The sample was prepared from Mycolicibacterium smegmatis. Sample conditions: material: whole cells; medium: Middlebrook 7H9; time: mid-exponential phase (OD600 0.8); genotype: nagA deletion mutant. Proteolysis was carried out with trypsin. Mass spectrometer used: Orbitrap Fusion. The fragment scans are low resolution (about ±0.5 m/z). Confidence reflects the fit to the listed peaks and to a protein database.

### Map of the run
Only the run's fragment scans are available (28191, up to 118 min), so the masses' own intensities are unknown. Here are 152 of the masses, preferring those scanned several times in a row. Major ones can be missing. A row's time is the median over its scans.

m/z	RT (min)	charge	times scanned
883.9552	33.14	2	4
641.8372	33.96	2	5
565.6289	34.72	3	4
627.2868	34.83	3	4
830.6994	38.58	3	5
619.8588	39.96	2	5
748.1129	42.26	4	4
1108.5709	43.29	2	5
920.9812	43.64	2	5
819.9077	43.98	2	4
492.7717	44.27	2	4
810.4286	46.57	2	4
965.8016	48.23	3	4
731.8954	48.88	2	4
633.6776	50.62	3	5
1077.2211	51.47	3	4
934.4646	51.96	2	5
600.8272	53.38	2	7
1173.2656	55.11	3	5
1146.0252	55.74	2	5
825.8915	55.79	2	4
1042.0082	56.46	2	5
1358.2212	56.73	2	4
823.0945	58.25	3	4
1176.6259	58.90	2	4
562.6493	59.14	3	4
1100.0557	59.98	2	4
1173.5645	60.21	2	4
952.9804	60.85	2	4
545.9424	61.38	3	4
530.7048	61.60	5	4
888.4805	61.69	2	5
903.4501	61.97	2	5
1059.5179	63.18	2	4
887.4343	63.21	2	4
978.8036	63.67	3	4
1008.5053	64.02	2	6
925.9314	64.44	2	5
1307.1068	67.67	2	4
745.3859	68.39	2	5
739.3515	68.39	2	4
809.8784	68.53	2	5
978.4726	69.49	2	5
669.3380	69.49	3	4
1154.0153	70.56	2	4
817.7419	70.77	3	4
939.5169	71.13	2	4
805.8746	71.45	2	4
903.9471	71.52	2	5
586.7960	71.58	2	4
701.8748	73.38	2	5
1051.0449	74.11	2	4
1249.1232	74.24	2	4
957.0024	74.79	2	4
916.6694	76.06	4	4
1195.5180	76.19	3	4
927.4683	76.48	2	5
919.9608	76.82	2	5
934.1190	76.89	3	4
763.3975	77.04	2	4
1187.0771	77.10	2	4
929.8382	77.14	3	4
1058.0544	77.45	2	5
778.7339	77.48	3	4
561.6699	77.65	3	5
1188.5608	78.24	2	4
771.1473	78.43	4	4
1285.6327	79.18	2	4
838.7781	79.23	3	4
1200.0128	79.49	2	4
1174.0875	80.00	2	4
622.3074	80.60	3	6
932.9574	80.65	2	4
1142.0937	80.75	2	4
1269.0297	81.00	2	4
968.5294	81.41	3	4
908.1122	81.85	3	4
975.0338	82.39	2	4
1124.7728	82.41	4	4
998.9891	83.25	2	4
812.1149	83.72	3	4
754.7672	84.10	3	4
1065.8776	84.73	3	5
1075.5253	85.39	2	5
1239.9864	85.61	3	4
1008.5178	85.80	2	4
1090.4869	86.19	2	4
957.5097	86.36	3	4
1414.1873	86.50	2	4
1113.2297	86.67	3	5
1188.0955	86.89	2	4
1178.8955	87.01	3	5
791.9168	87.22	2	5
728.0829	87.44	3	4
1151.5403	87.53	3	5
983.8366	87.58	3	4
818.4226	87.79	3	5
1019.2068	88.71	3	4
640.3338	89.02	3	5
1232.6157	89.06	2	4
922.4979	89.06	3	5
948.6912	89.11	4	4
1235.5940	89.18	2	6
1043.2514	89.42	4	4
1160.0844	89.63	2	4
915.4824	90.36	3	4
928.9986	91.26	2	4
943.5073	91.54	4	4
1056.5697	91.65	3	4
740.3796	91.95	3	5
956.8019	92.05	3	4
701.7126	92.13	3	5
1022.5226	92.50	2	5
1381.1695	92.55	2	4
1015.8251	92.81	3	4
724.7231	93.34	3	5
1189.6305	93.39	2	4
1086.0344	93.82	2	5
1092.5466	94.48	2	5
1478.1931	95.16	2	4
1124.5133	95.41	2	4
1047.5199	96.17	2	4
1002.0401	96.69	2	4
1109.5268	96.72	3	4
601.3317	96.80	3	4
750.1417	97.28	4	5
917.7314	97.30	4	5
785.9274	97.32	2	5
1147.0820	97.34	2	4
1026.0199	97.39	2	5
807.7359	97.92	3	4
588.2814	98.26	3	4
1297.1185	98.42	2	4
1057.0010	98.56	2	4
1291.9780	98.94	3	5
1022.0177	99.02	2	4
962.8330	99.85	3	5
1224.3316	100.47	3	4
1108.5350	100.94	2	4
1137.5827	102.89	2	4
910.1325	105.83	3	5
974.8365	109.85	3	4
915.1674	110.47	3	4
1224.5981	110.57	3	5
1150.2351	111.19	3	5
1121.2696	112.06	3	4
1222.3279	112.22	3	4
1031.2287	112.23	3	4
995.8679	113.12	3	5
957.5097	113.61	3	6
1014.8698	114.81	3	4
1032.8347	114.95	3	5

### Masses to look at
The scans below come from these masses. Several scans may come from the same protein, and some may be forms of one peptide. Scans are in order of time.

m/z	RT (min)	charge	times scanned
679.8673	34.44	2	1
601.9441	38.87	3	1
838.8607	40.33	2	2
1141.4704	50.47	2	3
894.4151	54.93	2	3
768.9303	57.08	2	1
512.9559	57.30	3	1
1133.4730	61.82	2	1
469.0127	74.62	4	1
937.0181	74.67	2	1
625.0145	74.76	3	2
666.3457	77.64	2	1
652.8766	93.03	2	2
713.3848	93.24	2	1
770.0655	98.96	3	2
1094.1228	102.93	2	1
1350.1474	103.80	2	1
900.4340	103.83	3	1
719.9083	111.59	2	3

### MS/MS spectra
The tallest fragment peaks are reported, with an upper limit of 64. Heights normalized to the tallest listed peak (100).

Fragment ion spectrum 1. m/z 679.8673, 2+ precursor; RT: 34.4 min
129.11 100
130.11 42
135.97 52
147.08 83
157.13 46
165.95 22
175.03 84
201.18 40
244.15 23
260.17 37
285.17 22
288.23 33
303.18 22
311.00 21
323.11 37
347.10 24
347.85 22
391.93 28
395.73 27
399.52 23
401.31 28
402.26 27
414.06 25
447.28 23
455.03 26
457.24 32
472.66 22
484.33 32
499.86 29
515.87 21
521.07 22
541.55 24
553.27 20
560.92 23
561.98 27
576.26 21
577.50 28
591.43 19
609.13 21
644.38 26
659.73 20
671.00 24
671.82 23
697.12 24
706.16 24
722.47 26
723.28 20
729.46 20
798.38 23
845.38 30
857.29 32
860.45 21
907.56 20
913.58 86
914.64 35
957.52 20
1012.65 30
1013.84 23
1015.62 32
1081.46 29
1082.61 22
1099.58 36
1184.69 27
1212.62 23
Top candidate: SSARPALDDVSLK
Estimated confidence: near certain
From: Cell division ATP-binding protein FtsE (ftsE, A0QU61)
Fragment matches:
129.11,y1-H2O
147.08,y1 or a2
157.13,b2-H2O
175.03,b2
260.17,y2
347.10,y3
402.26,b4
457.24,b9^2
553.27,b6-NH3
671.00,p-H2O^2
798.38,b8
860.45,y8
913.58,b9
914.64,b9 iso1
957.52,y9
1012.65,b10
1013.84,b10 iso1
1081.46,b11-H2O
1082.61,b11-H2O iso1
1099.58,b11
1184.69,y11
1212.62,b12

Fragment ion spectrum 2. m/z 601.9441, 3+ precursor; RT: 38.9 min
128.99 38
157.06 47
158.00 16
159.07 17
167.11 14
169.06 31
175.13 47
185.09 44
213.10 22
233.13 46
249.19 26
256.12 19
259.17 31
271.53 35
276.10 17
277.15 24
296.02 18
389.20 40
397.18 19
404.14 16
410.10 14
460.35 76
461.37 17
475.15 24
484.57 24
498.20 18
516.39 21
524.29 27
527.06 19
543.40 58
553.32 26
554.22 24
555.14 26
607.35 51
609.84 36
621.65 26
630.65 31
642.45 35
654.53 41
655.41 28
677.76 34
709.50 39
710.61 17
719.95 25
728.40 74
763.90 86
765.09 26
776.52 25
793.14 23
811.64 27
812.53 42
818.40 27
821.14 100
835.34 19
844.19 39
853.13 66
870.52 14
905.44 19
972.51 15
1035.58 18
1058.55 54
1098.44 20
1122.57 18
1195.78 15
Top candidate: VGDDGTHSAEEVM(+15.99)ALTR
Estimated confidence: near certain
From: Glutamyl-tRNA(Gln) amidotransferase subunit A (gatA, I7FB57)
Fragment matches:
128.99,a2
157.06,b2
175.13,y1
276.10,y2
389.20,y3
460.35,y4
461.37,y4 iso1
607.35,y5
630.65,y11^2
709.50,y13^2
818.40,y7-NH3
835.34,y7
853.13,y16^2
1035.58,y9
1098.44,b11
1122.57,y10

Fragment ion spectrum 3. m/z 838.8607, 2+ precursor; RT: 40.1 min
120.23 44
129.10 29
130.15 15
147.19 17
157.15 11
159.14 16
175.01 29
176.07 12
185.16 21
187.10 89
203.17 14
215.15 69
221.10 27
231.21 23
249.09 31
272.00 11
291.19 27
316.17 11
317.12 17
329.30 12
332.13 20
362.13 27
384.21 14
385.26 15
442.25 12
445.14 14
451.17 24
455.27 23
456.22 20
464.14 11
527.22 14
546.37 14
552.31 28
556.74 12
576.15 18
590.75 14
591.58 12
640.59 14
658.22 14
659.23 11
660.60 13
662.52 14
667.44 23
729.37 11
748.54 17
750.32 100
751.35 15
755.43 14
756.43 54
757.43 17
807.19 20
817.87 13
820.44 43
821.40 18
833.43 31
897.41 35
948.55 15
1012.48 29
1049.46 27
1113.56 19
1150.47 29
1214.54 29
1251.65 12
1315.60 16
Top candidate: DVFTTTDM(+15.99)PTTC(+57.02)GSK
Estimated confidence: near certain
From: Glutamyl-tRNA(Gln) amidotransferase subunit A (gatA, I7FB57)
Fragment matches:
120.23,F immonium
129.10,y1-H2O
147.19,y1
187.10,a2
215.15,b2
291.19,y3
362.13,b3
445.14,b4-H2O
451.17,y4
546.37,b5-H2O
552.31,y5
750.32,y7
751.35,y7 iso1
897.41,y8
1012.48,y9
1113.56,y10
1214.54,y11
1315.60,y12

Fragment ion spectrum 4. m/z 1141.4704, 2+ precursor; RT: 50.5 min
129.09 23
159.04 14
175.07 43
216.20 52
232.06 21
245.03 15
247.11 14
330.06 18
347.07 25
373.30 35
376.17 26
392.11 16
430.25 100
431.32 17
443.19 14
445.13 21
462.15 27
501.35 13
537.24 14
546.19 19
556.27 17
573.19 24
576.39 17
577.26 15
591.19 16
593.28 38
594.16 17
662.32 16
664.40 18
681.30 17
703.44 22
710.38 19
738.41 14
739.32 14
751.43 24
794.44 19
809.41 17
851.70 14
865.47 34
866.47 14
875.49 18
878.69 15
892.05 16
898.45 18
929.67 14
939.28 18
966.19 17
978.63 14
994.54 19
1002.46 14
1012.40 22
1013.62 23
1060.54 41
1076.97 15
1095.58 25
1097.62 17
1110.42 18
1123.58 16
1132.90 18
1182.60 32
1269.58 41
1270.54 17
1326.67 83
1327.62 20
Top candidate: TNMDEFAM(+15.99)GSSTENSAYGPTR
Estimated confidence: near certain
From: Glutamyl-tRNA(Gln) amidotransferase subunit A (gatA, I7FB57)
Fragment matches:
175.07,y1
216.20,b2
347.07,b3
373.30,y3
430.25,y4
431.32,y4 iso1
445.13,b4-NH3
462.15,b4
573.19,b5-H2O
591.19,b5
593.28,y5
594.16,y5 iso1
664.40,y6
710.38,a6
738.41,b6
751.43,y7
809.41,b7
865.47,y8
866.47,y8 iso1
939.28,b8-NH3
994.54,y9
1095.58,y10
1182.60,y11
1269.58,y12
1326.67,y13
1327.62,y13 iso1

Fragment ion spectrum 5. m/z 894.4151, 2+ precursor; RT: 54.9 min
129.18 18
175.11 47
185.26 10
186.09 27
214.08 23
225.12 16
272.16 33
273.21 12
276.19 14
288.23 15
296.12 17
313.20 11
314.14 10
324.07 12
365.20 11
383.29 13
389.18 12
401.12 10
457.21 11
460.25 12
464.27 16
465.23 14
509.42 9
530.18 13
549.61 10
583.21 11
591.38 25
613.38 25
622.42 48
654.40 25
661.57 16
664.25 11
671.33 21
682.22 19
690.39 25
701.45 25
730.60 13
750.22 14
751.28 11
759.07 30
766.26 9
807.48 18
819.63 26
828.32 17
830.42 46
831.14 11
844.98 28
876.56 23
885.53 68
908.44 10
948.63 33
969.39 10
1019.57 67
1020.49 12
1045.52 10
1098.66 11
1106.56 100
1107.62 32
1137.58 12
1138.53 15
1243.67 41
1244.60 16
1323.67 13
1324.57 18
Relative to scan 2, the neutral mass is about 15.99 Da lighter. The peaks in common include that scan's y1, y2, y3 and y4. Shifted by that mass, divided by the ion's charge: that scan's y5 to 591.38, y9 to 1019.57, y10 to 1106.56, y11^2 to 622.42, y13^2 to 701.45.
Top candidate: VGDDGTHSAEEVMALTR
Estimated confidence: near certain
From: Glutamyl-tRNA(Gln) amidotransferase subunit A (gatA, I7FB57)
Fragment matches:
129.18,a2
175.11,y1
272.16,b3
276.19,y2
389.18,y3
460.25,y4
591.38,y5
622.42,y11^2
654.40,a7
664.25,b7-H2O
682.22,b7
690.39,y6
701.45,y13^2
759.07,y14^2
807.48,b16^2 or y15-H2O^2
844.98,y16^2
885.53,p-H2O^2
948.63,y8
969.39,b10
1019.57,y9
1020.49,y9 iso1
1106.56,y10
1107.62,y10 iso1
1243.67,y11
1244.60,y11 iso1

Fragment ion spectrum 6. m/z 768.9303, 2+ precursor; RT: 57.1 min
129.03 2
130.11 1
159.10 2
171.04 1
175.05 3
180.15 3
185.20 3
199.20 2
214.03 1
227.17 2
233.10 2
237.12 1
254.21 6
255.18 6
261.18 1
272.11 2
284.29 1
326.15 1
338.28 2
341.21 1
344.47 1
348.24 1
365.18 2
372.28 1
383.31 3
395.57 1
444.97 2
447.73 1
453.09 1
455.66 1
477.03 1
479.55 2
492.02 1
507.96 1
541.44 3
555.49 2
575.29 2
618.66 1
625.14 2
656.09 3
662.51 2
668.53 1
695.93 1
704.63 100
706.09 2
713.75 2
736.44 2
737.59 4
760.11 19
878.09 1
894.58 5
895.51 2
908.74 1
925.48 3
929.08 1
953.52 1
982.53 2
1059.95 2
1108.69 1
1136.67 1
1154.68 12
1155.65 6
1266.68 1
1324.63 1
Top candidate: EPRPYPELVLAPR
Estimated confidence: near certain
From: Thymidylate synthase (thyA, A0QVR9)
Fragment matches:
175.05,y1
199.20,a2
254.21,y2-H2O
383.31,b3
541.44,b9^2
656.09,y11^2
704.63,y12^2
760.11,p-H2O^2
894.58,y8
895.51,y8 iso1
982.53,b8
1154.68,y10
1155.65,y10 iso1

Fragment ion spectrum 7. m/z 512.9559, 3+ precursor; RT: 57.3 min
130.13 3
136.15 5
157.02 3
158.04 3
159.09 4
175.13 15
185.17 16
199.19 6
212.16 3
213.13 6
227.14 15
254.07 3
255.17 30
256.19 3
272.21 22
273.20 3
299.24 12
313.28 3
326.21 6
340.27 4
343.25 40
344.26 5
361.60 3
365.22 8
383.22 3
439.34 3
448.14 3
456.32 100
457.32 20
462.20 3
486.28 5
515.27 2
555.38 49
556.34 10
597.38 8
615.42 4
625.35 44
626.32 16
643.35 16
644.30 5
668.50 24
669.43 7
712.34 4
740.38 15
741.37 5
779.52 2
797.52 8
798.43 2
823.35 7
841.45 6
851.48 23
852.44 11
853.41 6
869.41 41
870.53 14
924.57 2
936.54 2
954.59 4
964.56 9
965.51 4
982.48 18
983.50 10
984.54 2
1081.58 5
The same neutral mass as scan 6, in a different charge state and at about the same time. The peaks in common include scan 6's b3, b8 and y1.
Top candidate: EPRPYPELVLAPR
Estimated confidence: near certain
From: Thymidylate synthase (thyA, A0QVR9)
Fragment matches:
136.15,Y immonium
175.13,y1
199.19,a2
227.14,b2
255.17,y2-NH3
272.21,y2
343.25,y3
365.22,b3-H2O
383.22,b3
456.32,y4
457.32,y4 iso1
462.20,b4-H2O
555.38,y5
556.34,y5 iso1
625.35,b5-H2O
643.35,b5
644.30,b5 iso1
668.50,y6
669.43,y6 iso1
740.38,b6
741.37,b6 iso1
779.52,y7-H2O
797.52,y7
798.43,y7 iso1
851.48,b7-H2O
852.44,b7-H2O iso1
869.41,b7
870.53,b7 iso1
964.56,b8-H2O
982.48,b8
983.50,b8 iso1
1081.58,b9

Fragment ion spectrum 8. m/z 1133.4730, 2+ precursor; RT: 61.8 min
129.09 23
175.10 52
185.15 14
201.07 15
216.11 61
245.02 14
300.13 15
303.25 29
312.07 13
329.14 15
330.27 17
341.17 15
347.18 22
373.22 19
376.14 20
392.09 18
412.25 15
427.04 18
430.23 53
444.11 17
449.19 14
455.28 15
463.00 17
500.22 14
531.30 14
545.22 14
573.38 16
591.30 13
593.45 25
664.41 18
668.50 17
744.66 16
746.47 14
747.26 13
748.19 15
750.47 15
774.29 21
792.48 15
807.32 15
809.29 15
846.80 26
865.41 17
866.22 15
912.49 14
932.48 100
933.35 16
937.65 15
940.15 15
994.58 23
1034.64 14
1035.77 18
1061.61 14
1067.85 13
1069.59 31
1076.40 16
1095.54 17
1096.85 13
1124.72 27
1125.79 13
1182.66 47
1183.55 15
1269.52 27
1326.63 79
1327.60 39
Against scan 4, the neutral mass is about 15.99 Da lighter. Recurring here: scan 4's y5, y6, y8, y9, y10, y11, y12 and y13.
Top candidate: TNMDEFAMGSSTENSAYGPTR
Estimated confidence: near certain
From: Glutamyl-tRNA(Gln) amidotransferase subunit A (gatA, I7FB57)
Fragment matches:
175.10,y1
216.11,b2
329.14,b3-H2O
347.18,b3
373.22,y3
412.25,y4-H2O
430.23,y4
444.11,b4-H2O
591.30,b5
593.45,y5
664.41,y6
809.29,b7
865.41,y8
912.49,a8
994.58,y9
1095.54,y10
1124.72,p-H2O^2
1182.66,y11
1183.55,y11 iso1
1269.52,y12
1326.63,y13
1327.60,y13 iso1

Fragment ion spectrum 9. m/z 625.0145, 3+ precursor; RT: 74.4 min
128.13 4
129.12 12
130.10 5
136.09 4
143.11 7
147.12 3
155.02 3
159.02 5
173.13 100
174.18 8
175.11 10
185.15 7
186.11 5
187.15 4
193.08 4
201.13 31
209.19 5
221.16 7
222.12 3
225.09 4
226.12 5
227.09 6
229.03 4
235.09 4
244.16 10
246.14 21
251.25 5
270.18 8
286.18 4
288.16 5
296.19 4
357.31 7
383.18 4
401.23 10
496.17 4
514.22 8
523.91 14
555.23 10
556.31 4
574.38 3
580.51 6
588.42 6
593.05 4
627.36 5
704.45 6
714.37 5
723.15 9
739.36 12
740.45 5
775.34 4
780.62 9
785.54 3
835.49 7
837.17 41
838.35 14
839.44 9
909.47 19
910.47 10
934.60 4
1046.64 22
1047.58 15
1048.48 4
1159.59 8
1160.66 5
Top candidate: TVLDTALLHAVIAGHDAR
Estimated confidence: near certain
From: Glutamyl-tRNA(Gln) amidotransferase subunit A (gatA, I7FB57)
Fragment matches:
173.13,a2
175.11,y1
201.13,b2
246.14,y2
286.18,a3
296.19,b3-H2O
401.23,a4
523.91,y10^2
555.23,y5
556.31,y5 iso1
580.51,y11^2
714.37,b7
723.15,y14^2
739.36,y7
740.45,y7 iso1
780.62,y15^2
837.17,y16^2
909.47,y9
910.47,y9 iso1
1046.64,y10
1047.58,y10 iso1
1159.59,y11
1160.66,y11 iso1

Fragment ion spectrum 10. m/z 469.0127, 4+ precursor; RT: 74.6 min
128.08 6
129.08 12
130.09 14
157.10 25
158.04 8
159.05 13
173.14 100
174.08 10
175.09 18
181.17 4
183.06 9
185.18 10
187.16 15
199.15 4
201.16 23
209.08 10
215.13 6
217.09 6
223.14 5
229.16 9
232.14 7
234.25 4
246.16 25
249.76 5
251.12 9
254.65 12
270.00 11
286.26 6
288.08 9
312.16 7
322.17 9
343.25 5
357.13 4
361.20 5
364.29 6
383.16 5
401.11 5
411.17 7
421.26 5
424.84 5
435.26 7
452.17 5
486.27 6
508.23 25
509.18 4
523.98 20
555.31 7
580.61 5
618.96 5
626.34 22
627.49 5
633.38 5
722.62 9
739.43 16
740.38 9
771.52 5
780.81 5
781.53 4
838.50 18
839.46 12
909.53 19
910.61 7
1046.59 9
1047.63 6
The same neutral mass as scan 9, at another charge and at about the same time. Shared peaks include scan 9's y1, y2, y5, y7, y9, y10, y10^2 and y11^2.
Top candidate: TVLDTALLHAVIAGHDAR
Estimated confidence: near certain
From: Glutamyl-tRNA(Gln) amidotransferase subunit A (gatA, I7FB57)
Fragment matches:
157.10,y1-H2O
173.14,a2
175.09,y1
181.17,y3^2
183.06,b2-H2O
201.16,b2
229.16,y2-NH3
246.16,y2
249.76,y4^2
286.26,a3
343.25,y3-H2O
361.20,y3
523.98,y10^2
555.31,y5
580.61,y11^2
626.34,y6
627.49,y6 iso1
739.43,y7
740.38,y7 iso1
838.50,y8
839.46,y8 iso1
909.53,y9
910.61,y9 iso1
1046.59,y10
1047.63,y10 iso1

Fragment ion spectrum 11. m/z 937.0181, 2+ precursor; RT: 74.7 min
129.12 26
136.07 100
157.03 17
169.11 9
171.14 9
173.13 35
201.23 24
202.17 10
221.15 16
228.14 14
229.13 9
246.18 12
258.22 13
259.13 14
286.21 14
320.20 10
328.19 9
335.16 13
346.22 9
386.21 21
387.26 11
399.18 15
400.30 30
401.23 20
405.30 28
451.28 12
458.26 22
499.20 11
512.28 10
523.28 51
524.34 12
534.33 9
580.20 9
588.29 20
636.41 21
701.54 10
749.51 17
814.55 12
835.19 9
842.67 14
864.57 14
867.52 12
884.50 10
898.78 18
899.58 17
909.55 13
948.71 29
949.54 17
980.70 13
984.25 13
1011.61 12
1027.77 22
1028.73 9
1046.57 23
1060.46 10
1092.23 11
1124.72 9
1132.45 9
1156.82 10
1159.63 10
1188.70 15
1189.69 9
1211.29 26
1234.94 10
The same neutral mass as scan 9, in a different charge state and at about the same time. Shared peaks include that scan's b2, y2, y9, y10 and y11.
Top candidate: TVLDTALLHAVIAGHDAR
Estimated confidence: very likely
From: Glutamyl-tRNA(Gln) amidotransferase subunit A (gatA, I7FB57)
Fragment matches:
157.03,y1-H2O
173.13,a2
201.23,b2
228.14,y2-H2O
246.18,y2
286.21,a3
512.28,b5-H2O
909.55,y9
1046.57,y10
1159.63,y11

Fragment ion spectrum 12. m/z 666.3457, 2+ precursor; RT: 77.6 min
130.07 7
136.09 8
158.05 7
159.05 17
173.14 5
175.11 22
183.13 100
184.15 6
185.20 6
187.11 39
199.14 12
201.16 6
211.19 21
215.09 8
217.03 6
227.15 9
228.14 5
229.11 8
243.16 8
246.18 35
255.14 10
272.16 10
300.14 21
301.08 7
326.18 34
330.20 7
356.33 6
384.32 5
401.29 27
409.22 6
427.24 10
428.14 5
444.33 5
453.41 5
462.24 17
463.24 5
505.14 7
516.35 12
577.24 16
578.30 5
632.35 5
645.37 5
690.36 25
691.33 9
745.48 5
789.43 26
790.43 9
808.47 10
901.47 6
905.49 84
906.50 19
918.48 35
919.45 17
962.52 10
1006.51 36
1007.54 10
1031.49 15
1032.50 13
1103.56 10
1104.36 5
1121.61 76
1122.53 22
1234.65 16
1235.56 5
Top candidate: PIDTPYEDLLR
Estimated confidence: near certain
From: Thymidylate synthase (thyA, A0QVR9)
Fragment matches:
136.09,Y immonium
158.05,y1-NH3
175.11,y1
183.13,a2
211.19,b2
326.18,b3
384.32,y3-NH3
401.29,y3
409.22,b4-H2O
427.24,b4
444.33,y7-H2O^2
453.41,y7^2
516.35,y4
645.37,y5
808.47,y6
905.49,y7
906.50,y7 iso1
1006.51,y8
1007.54,y8 iso1
1103.56,y9-H2O
1104.36,y9-H2O iso1
1121.61,y9
1122.53,y9 iso1
1234.65,y10
1235.56,y10 iso1

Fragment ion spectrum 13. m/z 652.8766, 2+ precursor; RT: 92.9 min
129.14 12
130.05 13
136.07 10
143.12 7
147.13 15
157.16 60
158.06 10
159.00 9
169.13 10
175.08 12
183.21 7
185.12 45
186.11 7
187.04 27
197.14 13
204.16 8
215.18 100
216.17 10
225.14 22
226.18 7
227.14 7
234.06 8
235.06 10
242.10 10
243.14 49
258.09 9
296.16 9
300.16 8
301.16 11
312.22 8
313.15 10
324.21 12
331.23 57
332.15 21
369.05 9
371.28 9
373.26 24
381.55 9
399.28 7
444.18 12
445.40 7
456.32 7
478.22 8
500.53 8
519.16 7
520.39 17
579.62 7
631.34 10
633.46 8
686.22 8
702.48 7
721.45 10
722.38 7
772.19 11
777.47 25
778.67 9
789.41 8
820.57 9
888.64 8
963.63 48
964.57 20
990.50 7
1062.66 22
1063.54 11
Top candidate: ELVGEGSLFLLK
Estimated confidence: near certain
From: LexA repressor (lexA, A0QVY5)
Fragment matches:
129.14,y1-H2O
130.05,y1-NH3
147.13,y1
215.18,a2
225.14,b2-H2O
243.14,b2
324.21,b3-H2O
371.28,a4
373.26,y3
399.28,b4
520.39,y4
633.46,y5
702.48,y6-H2O
777.47,y7
963.63,y9
964.57,y9 iso1
1062.66,y10
1063.54,y10 iso1

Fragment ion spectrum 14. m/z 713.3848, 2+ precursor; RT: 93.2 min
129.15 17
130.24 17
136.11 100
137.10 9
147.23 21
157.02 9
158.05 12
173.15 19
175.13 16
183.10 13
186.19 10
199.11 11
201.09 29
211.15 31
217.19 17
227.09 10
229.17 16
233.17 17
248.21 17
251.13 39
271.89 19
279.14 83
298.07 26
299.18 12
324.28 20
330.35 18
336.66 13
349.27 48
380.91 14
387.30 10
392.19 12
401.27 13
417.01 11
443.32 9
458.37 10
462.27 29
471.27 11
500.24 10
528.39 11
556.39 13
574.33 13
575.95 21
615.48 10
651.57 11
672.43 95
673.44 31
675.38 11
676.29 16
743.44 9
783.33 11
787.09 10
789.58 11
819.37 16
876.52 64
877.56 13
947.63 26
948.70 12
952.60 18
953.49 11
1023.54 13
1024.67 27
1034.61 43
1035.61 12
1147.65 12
Top candidate: YDLSAGFPLITTK
Estimated confidence: near certain
From: Thymidylate synthase (thyA, A0QVR9)
Fragment matches:
129.15,y1-H2O
147.23,y1
248.21,y2
251.13,a2
279.14,b2
349.27,y3
392.19,b3
462.27,y4
672.43,y6
673.44,y6 iso1
876.52,y8
877.56,y8 iso1
947.63,y9
948.70,y9 iso1
1034.61,y10
1035.61,y10 iso1
1147.65,y11

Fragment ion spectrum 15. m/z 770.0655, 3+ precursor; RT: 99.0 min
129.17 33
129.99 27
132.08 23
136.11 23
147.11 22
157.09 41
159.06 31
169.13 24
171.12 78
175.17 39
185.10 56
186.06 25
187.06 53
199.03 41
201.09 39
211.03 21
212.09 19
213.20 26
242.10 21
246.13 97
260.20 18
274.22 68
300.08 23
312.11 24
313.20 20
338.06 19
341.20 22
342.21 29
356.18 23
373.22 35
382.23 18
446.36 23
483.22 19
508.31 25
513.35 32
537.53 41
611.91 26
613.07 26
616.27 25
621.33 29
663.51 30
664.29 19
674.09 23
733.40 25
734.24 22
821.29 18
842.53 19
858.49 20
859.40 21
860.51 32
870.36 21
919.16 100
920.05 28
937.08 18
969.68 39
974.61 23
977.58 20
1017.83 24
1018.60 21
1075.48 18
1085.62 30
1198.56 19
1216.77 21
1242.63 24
Top candidate: SWPTPSGEHIDQISSALELLK
Estimated confidence: near certain
From: Thymidylate synthase (thyA, A0QVR9)
Fragment matches:
129.17,y1-H2O
147.11,y1
159.06,W immonium
187.06,y3^2
242.10,y2-H2O
246.13,a2
260.20,y2
274.22,b2
356.18,y3-NH3
373.22,y3
842.53,y8-H2O or b8
860.51,y8
870.36,y16^2
919.16,y17^2
969.68,y18^2
1216.77,y11

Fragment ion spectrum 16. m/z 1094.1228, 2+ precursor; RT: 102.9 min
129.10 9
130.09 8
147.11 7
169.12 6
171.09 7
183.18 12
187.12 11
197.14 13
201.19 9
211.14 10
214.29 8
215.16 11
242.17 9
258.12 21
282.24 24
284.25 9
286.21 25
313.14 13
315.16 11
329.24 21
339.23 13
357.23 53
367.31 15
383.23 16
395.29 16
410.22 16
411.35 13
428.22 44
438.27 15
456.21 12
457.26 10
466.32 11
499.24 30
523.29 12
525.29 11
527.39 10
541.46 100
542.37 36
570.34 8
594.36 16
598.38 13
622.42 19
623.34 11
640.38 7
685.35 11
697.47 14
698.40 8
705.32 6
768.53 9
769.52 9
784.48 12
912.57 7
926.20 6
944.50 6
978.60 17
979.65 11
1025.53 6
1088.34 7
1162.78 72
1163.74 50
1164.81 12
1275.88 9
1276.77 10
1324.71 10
Top candidate: VDAAVAAGEQLPSPLAGVPLALK
Estimated confidence: very likely
From: Glutamyl-tRNA(Gln) amidotransferase subunit A (gatA, I7FB57)
Fragment matches:
129.10,y1-H2O
147.11,y1
187.12,a2
197.14,b2-H2O
215.16,b2
242.17,y2-H2O
258.12,a3
286.21,b3
329.24,a4
339.23,b4-H2O
357.23,b4
428.22,a5
438.27,b5-H2O
456.21,b5
499.24,a6
527.39,b6
541.46,y5
542.37,y5 iso1
570.34,a7
598.38,b7
622.42,y6-H2O
640.38,y6
697.47,y7
698.40,y7 iso1
768.53,y8
784.48,b9
912.57,b10
978.60,y10
979.65,y10 iso1
1025.53,b11
1162.78,y12
1163.74,y12 iso1
1275.88,y13

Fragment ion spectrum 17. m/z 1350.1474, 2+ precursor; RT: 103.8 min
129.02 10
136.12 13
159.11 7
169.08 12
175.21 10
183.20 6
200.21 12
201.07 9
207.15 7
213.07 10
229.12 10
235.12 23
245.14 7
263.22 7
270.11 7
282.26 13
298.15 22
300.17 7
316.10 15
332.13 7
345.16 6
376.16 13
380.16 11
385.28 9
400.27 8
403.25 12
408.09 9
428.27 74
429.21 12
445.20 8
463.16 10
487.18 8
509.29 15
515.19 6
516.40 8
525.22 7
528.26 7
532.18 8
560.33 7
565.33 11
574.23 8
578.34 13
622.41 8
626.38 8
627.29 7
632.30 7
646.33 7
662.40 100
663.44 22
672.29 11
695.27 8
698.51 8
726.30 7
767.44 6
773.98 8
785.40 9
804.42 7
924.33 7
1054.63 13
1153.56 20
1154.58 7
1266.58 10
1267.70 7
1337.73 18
Top candidate: DSIFDYTYEDIAIVNYDPHPAIK
Estimated confidence: near certain
From: Thymidylate synthase (thyA, A0QVR9)
Fragment matches:
129.02,y1-H2O
136.12,Y immonium
298.15,b3-H2O
316.10,b3
428.27,y4
429.21,y4 iso1
445.20,b4-H2O
463.16,b4
560.33,b5-H2O
565.33,y5
578.34,b5
662.40,y6
663.44,y6 iso1
1054.63,y9
1153.56,y10
1154.58,y10 iso1
1266.58,y11
1267.70,y11 iso1
1337.73,y12

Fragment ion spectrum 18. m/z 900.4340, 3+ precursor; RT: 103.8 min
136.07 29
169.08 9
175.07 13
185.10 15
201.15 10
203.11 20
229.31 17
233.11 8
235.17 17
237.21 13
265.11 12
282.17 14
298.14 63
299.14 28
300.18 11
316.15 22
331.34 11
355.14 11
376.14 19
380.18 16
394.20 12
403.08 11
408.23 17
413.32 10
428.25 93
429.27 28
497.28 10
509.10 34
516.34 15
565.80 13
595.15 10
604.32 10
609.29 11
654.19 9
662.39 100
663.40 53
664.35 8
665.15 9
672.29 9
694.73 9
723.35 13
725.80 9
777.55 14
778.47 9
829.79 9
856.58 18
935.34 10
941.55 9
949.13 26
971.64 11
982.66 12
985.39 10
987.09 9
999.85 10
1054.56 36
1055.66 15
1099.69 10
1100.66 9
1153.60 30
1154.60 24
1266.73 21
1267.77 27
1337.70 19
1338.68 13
The same neutral mass as scan 17, in a different charge state and at about the same time. The peaks in common include scan 17's b3, y4, y6, y9, y10, y11 and y12.
Top candidate: DSIFDYTYEDIAIVNYDPHPAIK
Estimated confidence: near certain
From: Thymidylate synthase (thyA, A0QVR9)
Fragment matches:
136.07,Y immonium
175.07,a2
185.10,b2-H2O
203.11,b2
298.14,b3-H2O
316.15,b3
331.34,y3
428.25,y4
429.27,y4 iso1
565.80,y15^3
662.39,y6
663.40,y6 iso1
723.35,b6-H2O
725.80,y13^2
777.55,y7
778.47,y7 iso1
1054.56,y9
1055.66,y9 iso1
1153.60,y10
1154.60,y10 iso1
1266.73,y11
1337.70,y12
1338.68,y12 iso1

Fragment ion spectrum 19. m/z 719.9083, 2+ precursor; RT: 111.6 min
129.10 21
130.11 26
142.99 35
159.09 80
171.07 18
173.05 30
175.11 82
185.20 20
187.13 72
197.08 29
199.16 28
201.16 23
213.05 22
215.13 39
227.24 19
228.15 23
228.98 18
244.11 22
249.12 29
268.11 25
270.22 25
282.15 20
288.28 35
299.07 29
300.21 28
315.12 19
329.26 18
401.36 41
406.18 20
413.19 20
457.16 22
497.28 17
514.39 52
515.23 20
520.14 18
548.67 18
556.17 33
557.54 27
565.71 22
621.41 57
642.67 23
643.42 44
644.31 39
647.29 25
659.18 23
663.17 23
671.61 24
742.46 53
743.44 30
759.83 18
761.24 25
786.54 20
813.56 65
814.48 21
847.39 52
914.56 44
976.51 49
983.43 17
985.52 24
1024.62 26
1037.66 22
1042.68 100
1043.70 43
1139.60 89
Top candidate: SVIYELLWFLR
Estimated confidence: near certain
From: Thymidylate synthase (thyA, A0QVR9)
Fragment matches:
175.11,y1
187.13,b2
270.22,y2-H2O
282.15,b3-H2O
288.28,y2
300.21,b3
621.41,y4
847.39,y6
976.51,y7
1139.60,y8

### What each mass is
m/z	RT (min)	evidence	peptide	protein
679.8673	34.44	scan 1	SSARPALDDVSLK	ftsE
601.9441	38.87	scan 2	VGDDGTHSAEEVM(+15.99)ALTR	gatA
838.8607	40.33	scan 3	DVFTTTDM(+15.99)PTTC(+57.02)GSK	gatA
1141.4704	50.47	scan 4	TNMDEFAM(+15.99)GSSTENSAYGPTR	gatA
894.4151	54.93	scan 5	VGDDGTHSAEEVMALTR	gatA
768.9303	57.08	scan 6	EPRPYPELVLAPR	thyA
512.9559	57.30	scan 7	EPRPYPELVLAPR	thyA
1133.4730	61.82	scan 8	TNMDEFAMGSSTENSAYGPTR	gatA
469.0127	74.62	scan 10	TVLDTALLHAVIAGHDAR	gatA
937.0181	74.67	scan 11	TVLDTALLHAVIAGHDAR	gatA
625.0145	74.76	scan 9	TVLDTALLHAVIAGHDAR	gatA
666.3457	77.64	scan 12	PIDTPYEDLLR	thyA
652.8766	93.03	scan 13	ELVGEGSLFLLK	lexA
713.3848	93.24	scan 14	YDLSAGFPLITTK	thyA
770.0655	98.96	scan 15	SWPTPSGEHIDQISSALELLK	thyA
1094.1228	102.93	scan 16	VDAAVAAGEQLPSPLAGVPLALK	gatA
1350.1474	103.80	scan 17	DSIFDYTYEDIAIVNYDPHPAIK	thyA
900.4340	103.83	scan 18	DSIFDYTYEDIAIVNYDPHPAIK	thyA
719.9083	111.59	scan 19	SVIYELLWFLR	thyA

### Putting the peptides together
- Scans 2, 3, 4, 5, 8, 9, 10, 11 and 16: 5 peptides of Glutamyl-tRNA(Gln) amidotransferase subunit A (gatA, I7FB57). These scans cover residues 60-97, 125-145, 222-239 and 340-356 of its 494 residues.
- Scans 6, 7, 12, 14, 15, 17, 18 and 19: 6 peptides of Thymidylate synthase (thyA, A0QVR9). These scans cover residues 2-12, 39-51, 57-67, 103-123 and 226-261 of its 266 residues.